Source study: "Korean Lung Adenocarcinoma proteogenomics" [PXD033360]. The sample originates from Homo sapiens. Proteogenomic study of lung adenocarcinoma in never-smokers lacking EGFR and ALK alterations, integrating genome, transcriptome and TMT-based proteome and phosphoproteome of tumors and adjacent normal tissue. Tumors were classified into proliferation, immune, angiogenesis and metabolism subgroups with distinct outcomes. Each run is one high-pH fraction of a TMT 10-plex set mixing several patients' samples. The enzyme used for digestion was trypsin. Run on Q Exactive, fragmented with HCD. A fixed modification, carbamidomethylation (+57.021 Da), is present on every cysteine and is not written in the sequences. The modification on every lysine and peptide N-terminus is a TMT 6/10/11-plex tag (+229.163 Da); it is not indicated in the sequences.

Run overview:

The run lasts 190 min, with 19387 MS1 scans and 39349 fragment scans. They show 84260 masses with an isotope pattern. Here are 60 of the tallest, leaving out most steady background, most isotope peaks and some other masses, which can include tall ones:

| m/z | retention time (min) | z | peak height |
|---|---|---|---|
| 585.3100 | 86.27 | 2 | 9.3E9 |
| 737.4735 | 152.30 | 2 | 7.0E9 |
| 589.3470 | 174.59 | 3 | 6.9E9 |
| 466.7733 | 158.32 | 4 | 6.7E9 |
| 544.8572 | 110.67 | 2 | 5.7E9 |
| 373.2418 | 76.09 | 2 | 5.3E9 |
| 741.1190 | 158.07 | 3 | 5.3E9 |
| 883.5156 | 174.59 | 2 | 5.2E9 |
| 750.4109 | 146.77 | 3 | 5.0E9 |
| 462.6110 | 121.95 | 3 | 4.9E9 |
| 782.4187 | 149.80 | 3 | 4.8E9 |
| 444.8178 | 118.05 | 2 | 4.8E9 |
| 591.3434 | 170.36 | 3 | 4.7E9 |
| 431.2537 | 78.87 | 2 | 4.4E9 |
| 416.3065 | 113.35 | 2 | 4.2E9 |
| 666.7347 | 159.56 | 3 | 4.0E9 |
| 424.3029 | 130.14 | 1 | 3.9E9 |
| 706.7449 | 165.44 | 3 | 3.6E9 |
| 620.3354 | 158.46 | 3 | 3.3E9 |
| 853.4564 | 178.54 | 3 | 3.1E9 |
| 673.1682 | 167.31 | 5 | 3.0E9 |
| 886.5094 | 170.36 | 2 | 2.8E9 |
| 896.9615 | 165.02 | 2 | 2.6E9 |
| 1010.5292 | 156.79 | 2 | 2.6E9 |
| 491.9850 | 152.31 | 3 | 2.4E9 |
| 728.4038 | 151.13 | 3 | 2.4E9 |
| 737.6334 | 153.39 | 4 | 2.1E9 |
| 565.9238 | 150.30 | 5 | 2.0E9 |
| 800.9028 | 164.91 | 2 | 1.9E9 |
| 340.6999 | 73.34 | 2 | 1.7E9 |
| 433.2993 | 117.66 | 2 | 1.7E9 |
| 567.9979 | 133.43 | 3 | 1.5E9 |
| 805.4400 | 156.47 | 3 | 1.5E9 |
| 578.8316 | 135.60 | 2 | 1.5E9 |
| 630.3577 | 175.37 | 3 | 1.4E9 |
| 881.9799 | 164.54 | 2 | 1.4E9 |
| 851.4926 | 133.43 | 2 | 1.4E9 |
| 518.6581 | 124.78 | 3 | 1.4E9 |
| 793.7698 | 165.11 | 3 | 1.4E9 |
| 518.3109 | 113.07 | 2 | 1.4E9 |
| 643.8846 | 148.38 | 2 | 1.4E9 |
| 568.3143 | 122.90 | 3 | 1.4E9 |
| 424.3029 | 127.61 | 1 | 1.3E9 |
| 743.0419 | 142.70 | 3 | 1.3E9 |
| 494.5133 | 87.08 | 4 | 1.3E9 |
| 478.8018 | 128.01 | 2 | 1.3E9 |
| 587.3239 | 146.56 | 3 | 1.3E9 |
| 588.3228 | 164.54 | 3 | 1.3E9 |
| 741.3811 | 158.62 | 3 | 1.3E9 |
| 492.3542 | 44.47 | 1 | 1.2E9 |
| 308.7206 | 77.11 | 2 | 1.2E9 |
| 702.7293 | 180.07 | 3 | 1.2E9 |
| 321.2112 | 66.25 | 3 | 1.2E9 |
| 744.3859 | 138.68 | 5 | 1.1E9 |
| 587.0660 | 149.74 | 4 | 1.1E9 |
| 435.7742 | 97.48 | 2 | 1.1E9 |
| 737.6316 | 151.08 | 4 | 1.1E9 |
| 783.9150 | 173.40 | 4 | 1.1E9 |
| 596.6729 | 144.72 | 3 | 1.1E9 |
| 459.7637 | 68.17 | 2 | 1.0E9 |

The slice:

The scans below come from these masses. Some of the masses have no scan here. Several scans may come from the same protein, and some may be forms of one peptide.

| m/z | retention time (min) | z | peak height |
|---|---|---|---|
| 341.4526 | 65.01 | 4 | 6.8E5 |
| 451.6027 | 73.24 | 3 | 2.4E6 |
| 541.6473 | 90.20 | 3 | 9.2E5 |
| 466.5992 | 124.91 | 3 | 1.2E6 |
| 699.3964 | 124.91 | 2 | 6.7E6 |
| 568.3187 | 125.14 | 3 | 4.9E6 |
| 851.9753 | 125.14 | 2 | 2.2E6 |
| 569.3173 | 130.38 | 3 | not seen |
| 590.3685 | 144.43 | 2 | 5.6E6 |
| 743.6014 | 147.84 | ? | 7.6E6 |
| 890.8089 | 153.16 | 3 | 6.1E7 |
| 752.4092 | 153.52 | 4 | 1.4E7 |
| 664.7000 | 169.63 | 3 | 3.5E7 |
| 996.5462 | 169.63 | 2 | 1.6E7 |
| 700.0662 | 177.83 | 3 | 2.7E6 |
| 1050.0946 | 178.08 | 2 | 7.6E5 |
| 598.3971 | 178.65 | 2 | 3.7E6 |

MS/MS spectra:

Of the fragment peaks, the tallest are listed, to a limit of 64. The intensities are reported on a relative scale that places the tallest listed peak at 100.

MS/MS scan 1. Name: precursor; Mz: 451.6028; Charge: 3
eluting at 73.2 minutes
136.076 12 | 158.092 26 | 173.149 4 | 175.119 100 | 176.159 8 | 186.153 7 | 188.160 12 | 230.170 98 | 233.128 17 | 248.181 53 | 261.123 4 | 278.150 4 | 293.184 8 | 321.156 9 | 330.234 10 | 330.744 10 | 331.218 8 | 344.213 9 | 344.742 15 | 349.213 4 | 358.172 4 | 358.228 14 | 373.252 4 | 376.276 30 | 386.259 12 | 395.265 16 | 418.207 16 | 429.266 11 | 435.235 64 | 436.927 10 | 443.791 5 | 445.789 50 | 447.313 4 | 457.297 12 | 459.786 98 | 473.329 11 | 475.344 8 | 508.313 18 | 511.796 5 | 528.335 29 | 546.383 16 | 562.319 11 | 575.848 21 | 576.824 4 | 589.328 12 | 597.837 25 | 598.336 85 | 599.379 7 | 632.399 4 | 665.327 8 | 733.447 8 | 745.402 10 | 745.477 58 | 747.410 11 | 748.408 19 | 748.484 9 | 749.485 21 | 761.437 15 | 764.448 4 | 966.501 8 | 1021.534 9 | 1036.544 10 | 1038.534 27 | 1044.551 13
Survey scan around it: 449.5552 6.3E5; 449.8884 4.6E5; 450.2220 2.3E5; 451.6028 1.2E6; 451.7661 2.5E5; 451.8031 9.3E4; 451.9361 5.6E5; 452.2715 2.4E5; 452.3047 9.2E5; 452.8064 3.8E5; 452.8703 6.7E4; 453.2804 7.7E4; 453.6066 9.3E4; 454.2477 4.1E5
Possible sequences:
* TKTEPYR	confident, 99%
Source protein: N-acetylgalactosaminyltransferase 7 (GALNT7, Q86SF2)
Peak identities:
- Imm-Y, 136.076
- y1-NH3+, 158.092
- y1+, 175.119
- whole tag, 230.170
- y2-NH3+, 321.156
- b1+, 331.218
- b2++, 344.742
- b3-H2O++, 386.259
- b3++, 395.265
- y3-NH3+, 418.207
- y3+, 435.235
- b4++, 459.786
- b5++, 508.313
- y6++, 511.796
- y5+, 665.327

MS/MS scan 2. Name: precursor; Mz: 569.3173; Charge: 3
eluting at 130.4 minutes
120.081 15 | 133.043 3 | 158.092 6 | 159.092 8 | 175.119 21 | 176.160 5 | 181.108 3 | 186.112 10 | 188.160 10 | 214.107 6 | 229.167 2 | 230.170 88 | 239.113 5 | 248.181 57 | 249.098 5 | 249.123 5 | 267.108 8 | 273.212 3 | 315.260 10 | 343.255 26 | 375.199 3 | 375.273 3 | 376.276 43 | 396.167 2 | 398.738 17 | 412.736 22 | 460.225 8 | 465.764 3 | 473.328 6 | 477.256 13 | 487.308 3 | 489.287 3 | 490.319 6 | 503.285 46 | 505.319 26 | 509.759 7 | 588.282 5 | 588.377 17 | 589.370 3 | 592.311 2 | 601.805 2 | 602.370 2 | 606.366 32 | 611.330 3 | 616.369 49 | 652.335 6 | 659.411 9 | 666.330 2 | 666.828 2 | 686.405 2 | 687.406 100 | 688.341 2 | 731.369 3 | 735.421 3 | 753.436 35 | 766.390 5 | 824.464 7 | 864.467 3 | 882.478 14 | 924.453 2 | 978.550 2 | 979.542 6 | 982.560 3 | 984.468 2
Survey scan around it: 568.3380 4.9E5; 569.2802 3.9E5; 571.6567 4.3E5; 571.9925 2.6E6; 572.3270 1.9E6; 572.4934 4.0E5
Possible sequences:
* ICLAHEFTEK	confident, 99%
Source protein: Non-lysosomal glucosylceramidase (GBA2, Q9HCG7)
Peak identities:
- Imm-F, 120.081
- Imm-C(cam), 133.043
- whole tag, 230.170
- int HE-CO, 239.113
- int HE-H2O, 249.098
- int FT, 249.123
- int HE, 267.108
- a1+, 315.260
- b1+, 343.255
- y1+, 376.276
- b5++, 412.736
- b6++, 477.256
- y2-H2O+, 487.308
- b2+, 503.285
- y2+, 505.319
- a3+, 588.377
- b8-H2O++, 592.311
- y3+, 606.366
- b3+, 616.369
- a4+, 659.411
- b4+, 687.406
- y4-H2O+, 735.421
- y4+, 753.436
- b5+, 824.464
- y5-H2O+, 864.467
- y5+, 882.478

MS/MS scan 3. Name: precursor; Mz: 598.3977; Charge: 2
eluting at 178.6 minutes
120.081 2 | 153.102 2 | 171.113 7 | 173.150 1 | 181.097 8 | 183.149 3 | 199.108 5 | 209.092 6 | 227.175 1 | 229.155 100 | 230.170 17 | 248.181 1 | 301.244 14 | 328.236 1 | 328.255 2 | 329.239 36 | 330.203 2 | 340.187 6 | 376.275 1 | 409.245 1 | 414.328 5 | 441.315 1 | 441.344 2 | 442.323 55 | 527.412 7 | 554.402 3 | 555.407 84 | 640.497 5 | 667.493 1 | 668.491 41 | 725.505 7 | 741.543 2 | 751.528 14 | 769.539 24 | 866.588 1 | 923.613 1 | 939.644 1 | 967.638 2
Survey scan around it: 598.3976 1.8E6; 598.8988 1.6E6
Possible sequences:
* VILITPTPL	confident, 99%
Source protein: Isoamyl acetate-hydrolyzing esterase 1 homolog (IAH1, Q2TAA2)
Peak identities:
- int TP-CO, 171.113
- int TP-H2O, 181.097
- int TP, 199.108
- int IL, 227.175
- y2+, 229.155
- whole tag, 230.170
- a1+, 301.244
- b1+, 329.239
- y3+, 330.203
- y4-H2O+, 409.245
- a2+, 414.328
- b2+, 442.323
- a3+, 527.412
- b3+, 555.407
- a4+, 640.497
- b4+, 668.491
- a5+, 741.543
- b5-H2O+, 751.528
- b5+, 769.539
- b6+, 866.588
- a7+, 939.644
- b7+, 967.638

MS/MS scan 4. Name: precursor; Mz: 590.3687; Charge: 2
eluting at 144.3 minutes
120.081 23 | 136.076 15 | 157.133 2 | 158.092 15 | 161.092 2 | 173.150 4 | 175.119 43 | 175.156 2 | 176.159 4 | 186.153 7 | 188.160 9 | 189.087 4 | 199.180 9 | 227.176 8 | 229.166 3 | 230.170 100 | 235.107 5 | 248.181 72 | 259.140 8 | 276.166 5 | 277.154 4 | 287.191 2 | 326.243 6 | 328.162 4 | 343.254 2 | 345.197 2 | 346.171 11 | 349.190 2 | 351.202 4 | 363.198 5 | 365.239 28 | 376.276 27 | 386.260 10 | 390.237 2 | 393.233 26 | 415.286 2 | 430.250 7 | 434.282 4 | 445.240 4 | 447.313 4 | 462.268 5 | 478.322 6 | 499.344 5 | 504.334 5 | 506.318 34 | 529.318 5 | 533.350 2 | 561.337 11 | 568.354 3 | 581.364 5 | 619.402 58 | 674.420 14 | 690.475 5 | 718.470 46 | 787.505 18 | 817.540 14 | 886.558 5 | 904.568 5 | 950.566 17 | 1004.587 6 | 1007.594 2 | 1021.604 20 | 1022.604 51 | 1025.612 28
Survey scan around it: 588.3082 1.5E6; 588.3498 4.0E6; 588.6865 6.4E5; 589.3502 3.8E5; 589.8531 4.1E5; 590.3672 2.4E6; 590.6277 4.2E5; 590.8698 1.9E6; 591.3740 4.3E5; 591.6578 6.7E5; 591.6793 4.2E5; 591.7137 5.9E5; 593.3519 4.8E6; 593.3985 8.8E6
Possible sequences:
* YLLVVSTR	confident, 99%
Source protein: Protein phosphatase Slingshot homolog 3 (SSH3, Q8TE77)
Peak identities:
- Imm-Y, 136.076
- y1-NH3+, 158.092
- int ST-CO, 161.092
- y1+, 175.119
- int ST, 189.087
- int LL-CO, 199.180
- int LL, 227.176
- whole tag, 230.170
- y2-NH3+, 259.140
- y2+, 276.166
- int LLV, 326.243
- y3-NH3+, 346.171
- y3+, 363.198
- a1+, 365.239
- b1+, 393.233
- y4-NH3+, 445.240
- y4+, 462.268
- a2+, 478.322
- b2+, 506.318
- y5+, 561.337
- parent-H2O++, 581.364
- b3+, 619.402
- y6+, 674.420
- a4+, 690.475
- b4+, 718.470
- y7+, 787.505
- b5+, 817.540
- b6-H2O+, 886.558
- b6+, 904.568

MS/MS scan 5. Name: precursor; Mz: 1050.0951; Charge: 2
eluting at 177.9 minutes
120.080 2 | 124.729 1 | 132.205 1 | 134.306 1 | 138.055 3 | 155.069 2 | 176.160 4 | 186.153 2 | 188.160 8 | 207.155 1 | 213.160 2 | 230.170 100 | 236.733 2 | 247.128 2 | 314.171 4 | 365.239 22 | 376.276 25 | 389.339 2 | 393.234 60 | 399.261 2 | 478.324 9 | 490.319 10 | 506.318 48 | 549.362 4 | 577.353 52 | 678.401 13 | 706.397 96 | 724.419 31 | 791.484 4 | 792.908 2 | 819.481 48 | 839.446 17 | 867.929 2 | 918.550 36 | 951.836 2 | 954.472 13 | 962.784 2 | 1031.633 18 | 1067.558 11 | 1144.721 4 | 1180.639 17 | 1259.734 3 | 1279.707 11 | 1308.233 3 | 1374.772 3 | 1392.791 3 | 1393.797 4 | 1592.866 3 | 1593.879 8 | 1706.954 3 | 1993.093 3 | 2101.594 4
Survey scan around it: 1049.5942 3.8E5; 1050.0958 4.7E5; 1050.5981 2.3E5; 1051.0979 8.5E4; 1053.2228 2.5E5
Possible sequences:
* YLAEIVLIDDFSNK via the M+1 peak	confident, 99%
Source protein: N-acetylgalactosaminyltransferase 7 (GALNT7, Q86SF2)
Peak identities:
- Imm-F, 120.080
- int IV, 213.160
- whole tag, 230.170
- int LAE, 314.171
- a1+, 365.239
- y1+, 376.276
- b1+, 393.234
- a2+, 478.324
- y2+, 490.319
- b2+, 506.318
- a3+, 549.362
- b3+, 577.353
- a4+, 678.401
- b4+, 706.397
- y4+, 724.419
- a5+, 791.484
- b5+, 819.481
- y5+, 839.446
- b6+, 918.550
- y6+, 954.472
- b7+, 1031.633
- y7+, 1067.558
- b8+, 1144.721
- y8+, 1180.639
- b9+, 1259.734
- y9+, 1279.707
- b10+, 1374.772
- y10+, 1392.791
- y10+ isotope, 1393.797
- y12+, 1592.866
- y12+ isotope, 1593.879

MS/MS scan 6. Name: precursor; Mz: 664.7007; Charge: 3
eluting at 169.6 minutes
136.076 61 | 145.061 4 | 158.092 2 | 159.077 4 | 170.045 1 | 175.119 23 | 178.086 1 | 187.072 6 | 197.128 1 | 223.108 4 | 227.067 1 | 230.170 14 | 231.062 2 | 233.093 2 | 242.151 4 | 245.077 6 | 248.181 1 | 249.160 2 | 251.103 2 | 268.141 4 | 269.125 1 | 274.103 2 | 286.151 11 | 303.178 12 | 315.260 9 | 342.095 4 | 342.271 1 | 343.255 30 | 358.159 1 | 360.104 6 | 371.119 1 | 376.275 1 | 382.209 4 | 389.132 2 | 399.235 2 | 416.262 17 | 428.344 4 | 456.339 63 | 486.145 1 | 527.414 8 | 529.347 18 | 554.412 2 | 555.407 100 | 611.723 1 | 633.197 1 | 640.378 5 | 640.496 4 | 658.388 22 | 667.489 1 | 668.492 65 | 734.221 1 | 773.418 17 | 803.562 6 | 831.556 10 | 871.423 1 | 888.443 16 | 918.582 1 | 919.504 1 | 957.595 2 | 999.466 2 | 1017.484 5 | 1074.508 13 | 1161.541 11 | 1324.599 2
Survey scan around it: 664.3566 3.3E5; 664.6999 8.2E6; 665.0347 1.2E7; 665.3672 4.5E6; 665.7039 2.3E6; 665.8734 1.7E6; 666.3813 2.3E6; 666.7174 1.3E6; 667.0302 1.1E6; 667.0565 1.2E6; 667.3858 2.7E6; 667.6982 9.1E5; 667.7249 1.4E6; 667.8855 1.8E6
Possible sequences:
* LLVLYSGEDDELLQR	confident, 99%
Source protein: Protein unc-45 homolog A (UNC45A, Q9H3U1)
Peak identities:
- Imm-Y, 136.076
- int SG, 145.061
- y1-NH3+, 158.092
- int GE-CO, 159.077
- y1+, 175.119
- int GE, 187.072
- int YS-CO, 223.108
- int ED-H2O, 227.067
- whole tag, 230.170
- int DD, 231.062
- int YS-H2O, 233.093
- int LQ, 242.151
- int ED, 245.077
- int YS, 251.103
- int SGE, 274.103
- y2-NH3+, 286.151
- y2+, 303.178
- a1+, 315.260
- int EDD-H2O, 342.095
- b1+, 343.255
- int DEL, 358.159
- int EDD, 360.104
- int SGED, 389.132
- y3-NH3+, 399.235
- y3+, 416.262
- a2+, 428.344
- b2+, 456.339
- a3+, 527.414
- y4+, 529.347
- b3+, 555.407
- y5-H2O+, 640.378
- a4+, 640.496
- y5+, 658.388
- b4+, 668.492
- y6+, 773.418
- a5+, 803.562
- b5+, 831.556
- y7-NH3+, 871.423
- y7+, 888.443
- b6+, 918.582
- b7-H2O+, 957.595
- y8-H2O+, 999.466
- y8+, 1017.484
- y9+, 1074.508
- y10+, 1161.541
- y11+, 1324.599

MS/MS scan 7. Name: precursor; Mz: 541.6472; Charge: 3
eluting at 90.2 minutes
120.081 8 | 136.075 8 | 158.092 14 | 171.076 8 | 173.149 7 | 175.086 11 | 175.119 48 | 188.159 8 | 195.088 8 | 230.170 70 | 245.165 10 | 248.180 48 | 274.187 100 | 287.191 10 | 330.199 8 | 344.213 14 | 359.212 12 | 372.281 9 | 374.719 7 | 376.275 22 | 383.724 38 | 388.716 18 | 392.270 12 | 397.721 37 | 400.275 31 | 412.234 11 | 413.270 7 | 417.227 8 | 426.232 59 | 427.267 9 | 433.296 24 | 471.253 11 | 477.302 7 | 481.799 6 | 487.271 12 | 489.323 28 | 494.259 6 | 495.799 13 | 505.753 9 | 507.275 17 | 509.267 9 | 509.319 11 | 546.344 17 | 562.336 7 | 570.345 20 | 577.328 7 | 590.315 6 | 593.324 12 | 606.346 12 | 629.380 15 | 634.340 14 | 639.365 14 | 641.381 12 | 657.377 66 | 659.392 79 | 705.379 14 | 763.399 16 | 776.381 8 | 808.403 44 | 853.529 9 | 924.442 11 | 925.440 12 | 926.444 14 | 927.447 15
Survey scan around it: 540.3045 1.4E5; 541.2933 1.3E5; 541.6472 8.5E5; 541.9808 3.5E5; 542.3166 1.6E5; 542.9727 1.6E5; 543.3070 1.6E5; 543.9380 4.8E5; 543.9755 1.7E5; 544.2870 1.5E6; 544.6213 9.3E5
Possible sequences:
* GIP[+15.9949]GSHGLP[+15.9949]GP[+15.9949]K	likely, 75%
* something unlisted	unlikely, 25%
Source protein: Collagen alpha-1(X) chain (COL10A1, Q03692), if the peptide is right
Peak identities:
- whole tag, 230.170
- y2++, 245.165
- b1+, 287.191
- y4++, 330.199
- a2+, 372.281
- y1+, 376.275
- b6-H2O++, 388.716
- b6++, 397.721
- b2+, 400.275
- b7-H2O++, 417.227
- b7++, 426.232
- y2+, 489.323
- y3+, 546.344
- b4+, 570.345
- a5+, 629.380
- b5-H2O+, 639.365
- y4-H2O+, 641.381
- b5+, 657.377
- y4+, 659.392

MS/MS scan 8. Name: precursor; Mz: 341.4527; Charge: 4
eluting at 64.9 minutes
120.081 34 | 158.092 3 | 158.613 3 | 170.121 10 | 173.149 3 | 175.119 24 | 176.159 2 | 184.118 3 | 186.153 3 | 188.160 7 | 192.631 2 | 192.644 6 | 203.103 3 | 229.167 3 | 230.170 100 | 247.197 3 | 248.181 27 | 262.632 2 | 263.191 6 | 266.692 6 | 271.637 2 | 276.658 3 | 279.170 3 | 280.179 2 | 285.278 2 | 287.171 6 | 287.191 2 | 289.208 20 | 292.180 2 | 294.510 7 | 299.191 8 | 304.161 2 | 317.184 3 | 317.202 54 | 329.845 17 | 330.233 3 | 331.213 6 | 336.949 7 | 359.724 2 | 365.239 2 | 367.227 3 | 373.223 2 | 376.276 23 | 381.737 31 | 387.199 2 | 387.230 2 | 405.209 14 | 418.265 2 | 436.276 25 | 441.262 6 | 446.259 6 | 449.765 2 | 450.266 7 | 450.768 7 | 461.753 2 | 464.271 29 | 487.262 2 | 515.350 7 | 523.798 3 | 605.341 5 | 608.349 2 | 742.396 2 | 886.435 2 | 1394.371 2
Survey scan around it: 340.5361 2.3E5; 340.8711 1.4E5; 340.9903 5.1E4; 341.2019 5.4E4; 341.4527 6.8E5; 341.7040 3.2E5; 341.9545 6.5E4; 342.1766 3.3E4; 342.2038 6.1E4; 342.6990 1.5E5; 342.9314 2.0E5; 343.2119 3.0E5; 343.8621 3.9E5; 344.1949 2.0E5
Possible sequences:
* SFHTERK	confident, 99%
Source protein: DNA damage-binding protein 1 (DDB1, Q16531)
Peak identities:
- Imm-F, 120.081
- whole tag, 230.170
- y2++, 266.692
- a1+, 289.208
- b1+, 317.202
- b6+++, 329.845
- y3++, 331.213
- parent-H2O++++, 336.949
- y4-NH3++, 373.223
- y1+, 376.276
- y4++, 381.737
- int TER, 387.199
- a2+, 436.276
- y5-H2O++, 441.262
- b2-H2O+, 446.259
- y5++, 450.266
- y5++ isotope, 450.768
- b2+, 464.271
- y2-NH3+, 515.350
- y6++, 523.798

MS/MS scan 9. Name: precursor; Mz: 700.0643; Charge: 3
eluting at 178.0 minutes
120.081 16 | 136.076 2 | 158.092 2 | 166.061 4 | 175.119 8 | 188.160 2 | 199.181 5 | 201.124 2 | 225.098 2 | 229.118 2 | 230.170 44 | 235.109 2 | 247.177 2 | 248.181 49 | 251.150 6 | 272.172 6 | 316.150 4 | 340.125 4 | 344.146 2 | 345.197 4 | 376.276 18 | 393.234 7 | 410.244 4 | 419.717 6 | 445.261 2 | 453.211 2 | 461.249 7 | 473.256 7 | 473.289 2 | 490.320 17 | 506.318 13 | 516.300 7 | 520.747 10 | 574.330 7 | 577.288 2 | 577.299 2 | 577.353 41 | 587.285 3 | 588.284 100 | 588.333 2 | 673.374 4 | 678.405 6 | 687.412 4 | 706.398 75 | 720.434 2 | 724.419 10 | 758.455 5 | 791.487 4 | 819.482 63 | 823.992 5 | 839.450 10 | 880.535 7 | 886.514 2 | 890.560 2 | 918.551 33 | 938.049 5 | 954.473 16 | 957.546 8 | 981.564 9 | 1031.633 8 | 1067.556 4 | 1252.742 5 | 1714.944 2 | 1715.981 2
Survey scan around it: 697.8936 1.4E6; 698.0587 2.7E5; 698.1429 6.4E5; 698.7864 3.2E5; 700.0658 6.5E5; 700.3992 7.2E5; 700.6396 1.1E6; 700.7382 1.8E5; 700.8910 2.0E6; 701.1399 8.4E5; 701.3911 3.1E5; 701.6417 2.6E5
Possible sequences:
* YLAEIVLIDDFSNK	confident, 99%
Source protein: N-acetylgalactosaminyltransferase 7 (GALNT7, Q86SF2)
Peak identities:
- Imm-F, 120.081
- Imm-Y, 136.076
- int ID-CO, 201.124
- int ID, 229.118
- whole tag, 230.170
- int FS, 235.109
- int IDD, 344.146
- y1+, 376.276
- b1+, 393.234
- y2-NH3+, 473.289
- y2+, 490.320
- b2+, 506.318
- b3+, 577.353
- a4+, 678.405
- b4+, 706.398
- y4+, 724.419
- a5+, 791.487
- b5+, 819.482
- y5+, 839.450
- a6+, 890.560
- b6+, 918.551
- y6+, 954.473
- b7+, 1031.633
- y7+, 1067.556

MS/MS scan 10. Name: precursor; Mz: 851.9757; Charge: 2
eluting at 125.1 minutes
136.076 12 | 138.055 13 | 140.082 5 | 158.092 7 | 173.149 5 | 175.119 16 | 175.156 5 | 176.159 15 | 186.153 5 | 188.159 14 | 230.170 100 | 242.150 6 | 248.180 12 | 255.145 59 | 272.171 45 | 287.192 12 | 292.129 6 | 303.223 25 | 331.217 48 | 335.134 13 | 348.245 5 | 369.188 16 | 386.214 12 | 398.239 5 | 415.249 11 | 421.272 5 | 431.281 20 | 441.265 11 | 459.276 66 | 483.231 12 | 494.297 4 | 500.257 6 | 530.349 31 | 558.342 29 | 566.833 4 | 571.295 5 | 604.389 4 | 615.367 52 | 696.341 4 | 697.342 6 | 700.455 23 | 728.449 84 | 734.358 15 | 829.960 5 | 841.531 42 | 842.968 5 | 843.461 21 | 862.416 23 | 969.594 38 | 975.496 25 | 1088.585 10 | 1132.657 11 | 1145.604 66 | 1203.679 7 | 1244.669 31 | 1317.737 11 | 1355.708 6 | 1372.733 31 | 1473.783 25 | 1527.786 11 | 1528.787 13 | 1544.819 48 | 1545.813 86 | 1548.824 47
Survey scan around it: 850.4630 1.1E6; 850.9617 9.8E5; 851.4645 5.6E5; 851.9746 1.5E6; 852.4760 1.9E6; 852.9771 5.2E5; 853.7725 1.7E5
Possible sequences:
* TQVGLIQYANNPR	confident, 99%
Source protein: Integrin alpha-2 (ITGA2, P17301)
Peak identities:
- Imm-Y, 136.076
- y1-NH3+, 158.092
- y1+, 175.119
- whole tag, 230.170
- int IQ, 242.150
- y2-NH3+, 255.145
- y2+, 272.171
- int QY, 292.129
- a1+, 303.223
- b1+, 331.217
- y3-NH3+, 369.188
- y3+, 386.214
- int QVGL, 398.239
- a2+, 431.281
- b2-H2O+, 441.265
- b2+, 459.276
- y4-NH3+, 483.231
- y4+, 500.257
- a3+, 530.349
- b3+, 558.342
- y5+, 571.295
- b4+, 615.367
- a5+, 700.455
- b5+, 728.449
- y6+, 734.358
- b6+, 841.531
- parent-H2O++, 842.968
- parent-NH3++, 843.461
- y7+, 862.416
- b7+, 969.594
- y8+, 975.496
- y9+, 1088.585
- b8+, 1132.657
- y10+, 1145.604
- y11+, 1244.669
- b10+, 1317.737
- y12-NH3+, 1355.708
- y12+, 1372.733

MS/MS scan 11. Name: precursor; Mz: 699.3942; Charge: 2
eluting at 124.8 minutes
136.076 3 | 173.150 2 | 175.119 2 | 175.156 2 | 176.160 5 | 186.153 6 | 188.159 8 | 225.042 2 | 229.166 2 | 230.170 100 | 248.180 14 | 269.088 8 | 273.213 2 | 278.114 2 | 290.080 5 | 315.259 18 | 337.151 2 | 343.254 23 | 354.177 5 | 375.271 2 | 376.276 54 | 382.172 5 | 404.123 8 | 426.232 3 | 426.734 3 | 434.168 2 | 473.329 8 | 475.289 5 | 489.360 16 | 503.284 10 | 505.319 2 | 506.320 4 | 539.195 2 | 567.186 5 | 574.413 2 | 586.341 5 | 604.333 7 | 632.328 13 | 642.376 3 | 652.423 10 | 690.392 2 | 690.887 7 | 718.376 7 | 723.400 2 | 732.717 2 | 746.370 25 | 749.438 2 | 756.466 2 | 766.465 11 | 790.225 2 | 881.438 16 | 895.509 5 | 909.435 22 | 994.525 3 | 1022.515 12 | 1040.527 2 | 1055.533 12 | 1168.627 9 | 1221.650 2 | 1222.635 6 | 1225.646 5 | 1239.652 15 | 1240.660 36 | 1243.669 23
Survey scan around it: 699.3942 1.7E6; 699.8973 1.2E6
Possible sequences:
* LCENYIK	confident, 99%
Source protein: Protein unc-45 homolog A (UNC45A, Q9H3U1)
Peak identities:
- Imm-Y, 136.076
- whole tag, 230.170
- int NY, 278.114
- int CE, 290.080
- a1+, 315.259
- b1+, 343.254
- y1+, 376.276
- int CEN, 404.123
- a2+, 475.289
- y2+, 489.360
- b2+, 503.284
- int CENY, 567.186
- a3+, 604.333
- b3+, 632.328
- y3+, 652.423
- parent-H2O++, 690.392
- parent-NH3++, 690.887
- a4+, 718.376
- b4+, 746.370
- y4-NH3+, 749.438
- y4+, 766.465
- a5+, 881.438
- y5+, 895.509
- b5+, 909.435
- a6+, 994.525
- b6+, 1022.515
- y6+, 1055.533

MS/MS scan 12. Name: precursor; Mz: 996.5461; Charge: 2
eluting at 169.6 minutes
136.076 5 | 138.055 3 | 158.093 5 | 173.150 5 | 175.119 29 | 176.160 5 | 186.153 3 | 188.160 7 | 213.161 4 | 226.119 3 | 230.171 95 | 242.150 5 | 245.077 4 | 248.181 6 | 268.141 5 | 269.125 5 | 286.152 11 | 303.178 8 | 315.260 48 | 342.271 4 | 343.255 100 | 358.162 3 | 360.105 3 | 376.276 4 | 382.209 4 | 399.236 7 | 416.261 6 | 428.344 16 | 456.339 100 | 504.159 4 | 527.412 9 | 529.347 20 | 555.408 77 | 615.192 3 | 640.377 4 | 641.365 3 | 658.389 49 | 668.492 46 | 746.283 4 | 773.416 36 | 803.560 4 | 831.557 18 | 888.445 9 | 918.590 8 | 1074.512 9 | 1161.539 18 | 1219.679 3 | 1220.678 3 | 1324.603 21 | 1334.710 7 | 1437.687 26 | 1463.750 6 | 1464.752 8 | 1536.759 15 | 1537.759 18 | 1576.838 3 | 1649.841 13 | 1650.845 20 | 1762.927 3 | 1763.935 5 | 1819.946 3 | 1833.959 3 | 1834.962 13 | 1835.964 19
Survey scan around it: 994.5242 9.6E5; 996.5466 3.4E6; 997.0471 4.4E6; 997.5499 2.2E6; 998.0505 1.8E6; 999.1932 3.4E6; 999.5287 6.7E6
Same neutral mass as scan 6, at another charge and at about the same time. Shared peaks include that scan's y3+, y4+, y5+, y6+, y7+, y9+, y10+ and y11+.
Possible sequences:
* LLVLYSGEDDELLQR	confident, 99%
Source protein: Protein unc-45 homolog A (UNC45A, Q9H3U1)
Peak identities:
- Imm-Y, 136.076
- y1-NH3+, 158.093
- y1+, 175.119
- int LV, 213.161
- whole tag, 230.171
- int LQ, 242.150
- int ED, 245.077
- y2-NH3+, 286.152
- y2+, 303.178
- a1+, 315.260
- b1+, 343.255
- int DEL, 358.162
- int EDD, 360.105
- y3-NH3+, 399.236
- y3+, 416.261
- a2+, 428.344
- b2+, 456.339
- a3+, 527.412
- y4+, 529.347
- b3+, 555.408
- y5-H2O+, 640.377
- y5-NH3+, 641.365
- y5+, 658.389
- b4+, 668.492
- y6+, 773.416
- a5+, 803.560
- b5+, 831.557
- y7+, 888.445
- b6+, 918.590
- y9+, 1074.512
- y10+, 1161.539
- b9+, 1219.679
- b9+ isotope, 1220.678
- y11+, 1324.603
- b10+, 1334.710
- y12+, 1437.687
- b11+, 1463.750
- b11+ isotope, 1464.752
- y13+, 1536.759
- y13+ isotope, 1537.759
- b12+, 1576.838
- y14+, 1649.841
- y14+ isotope, 1650.845

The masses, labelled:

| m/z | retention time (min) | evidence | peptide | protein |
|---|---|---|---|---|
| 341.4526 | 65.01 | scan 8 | SFHTERK | DDB1 |
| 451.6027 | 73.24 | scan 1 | TKTEPYR | GALNT7 |
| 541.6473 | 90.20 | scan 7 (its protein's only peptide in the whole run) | GIP[+15.9949]GSHGLP[+15.9949]GP[+15.9949]K (uncertain) | COL10A1, if the peptide is right (rests on one peptide) |
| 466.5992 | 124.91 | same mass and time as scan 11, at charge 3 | LCENYIK | UNC45A |
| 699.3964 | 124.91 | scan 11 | LCENYIK | UNC45A |
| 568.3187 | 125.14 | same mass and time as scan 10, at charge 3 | TQVGLIQYANNPR | ITGA2 |
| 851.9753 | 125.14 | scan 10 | TQVGLIQYANNPR | ITGA2 |
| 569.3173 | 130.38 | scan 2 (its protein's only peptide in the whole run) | ICLAHEFTEK | GBA2 (rests on one peptide) |
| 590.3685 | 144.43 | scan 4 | YLLVVSTR | SSH3 |
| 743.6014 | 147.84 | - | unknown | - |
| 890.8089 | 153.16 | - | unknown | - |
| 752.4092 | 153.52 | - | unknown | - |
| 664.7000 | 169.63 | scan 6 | LLVLYSGEDDELLQR | UNC45A |
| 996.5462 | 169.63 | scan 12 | LLVLYSGEDDELLQR | UNC45A |
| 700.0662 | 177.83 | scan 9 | YLAEIVLIDDFSNK | GALNT7 |
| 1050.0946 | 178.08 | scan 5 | YLAEIVLIDDFSNK via the M+1 peak | GALNT7 |
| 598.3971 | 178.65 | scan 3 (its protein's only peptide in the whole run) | VILITPTPL | IAH1 (rests on one peptide) |

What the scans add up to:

- Scans 1, 5 and 9: 2 peptides of N-acetylgalactosaminyltransferase 7 (GALNT7, Q86SF2). These scans cover residues 238-251 and 377-383 of its 657 residues.
- Scans 6, 11 and 12: 2 peptides of Protein unc-45 homolog A (UNC45A, Q9H3U1). These scans cover residues 394-400 and 822-836 of its 944 residues.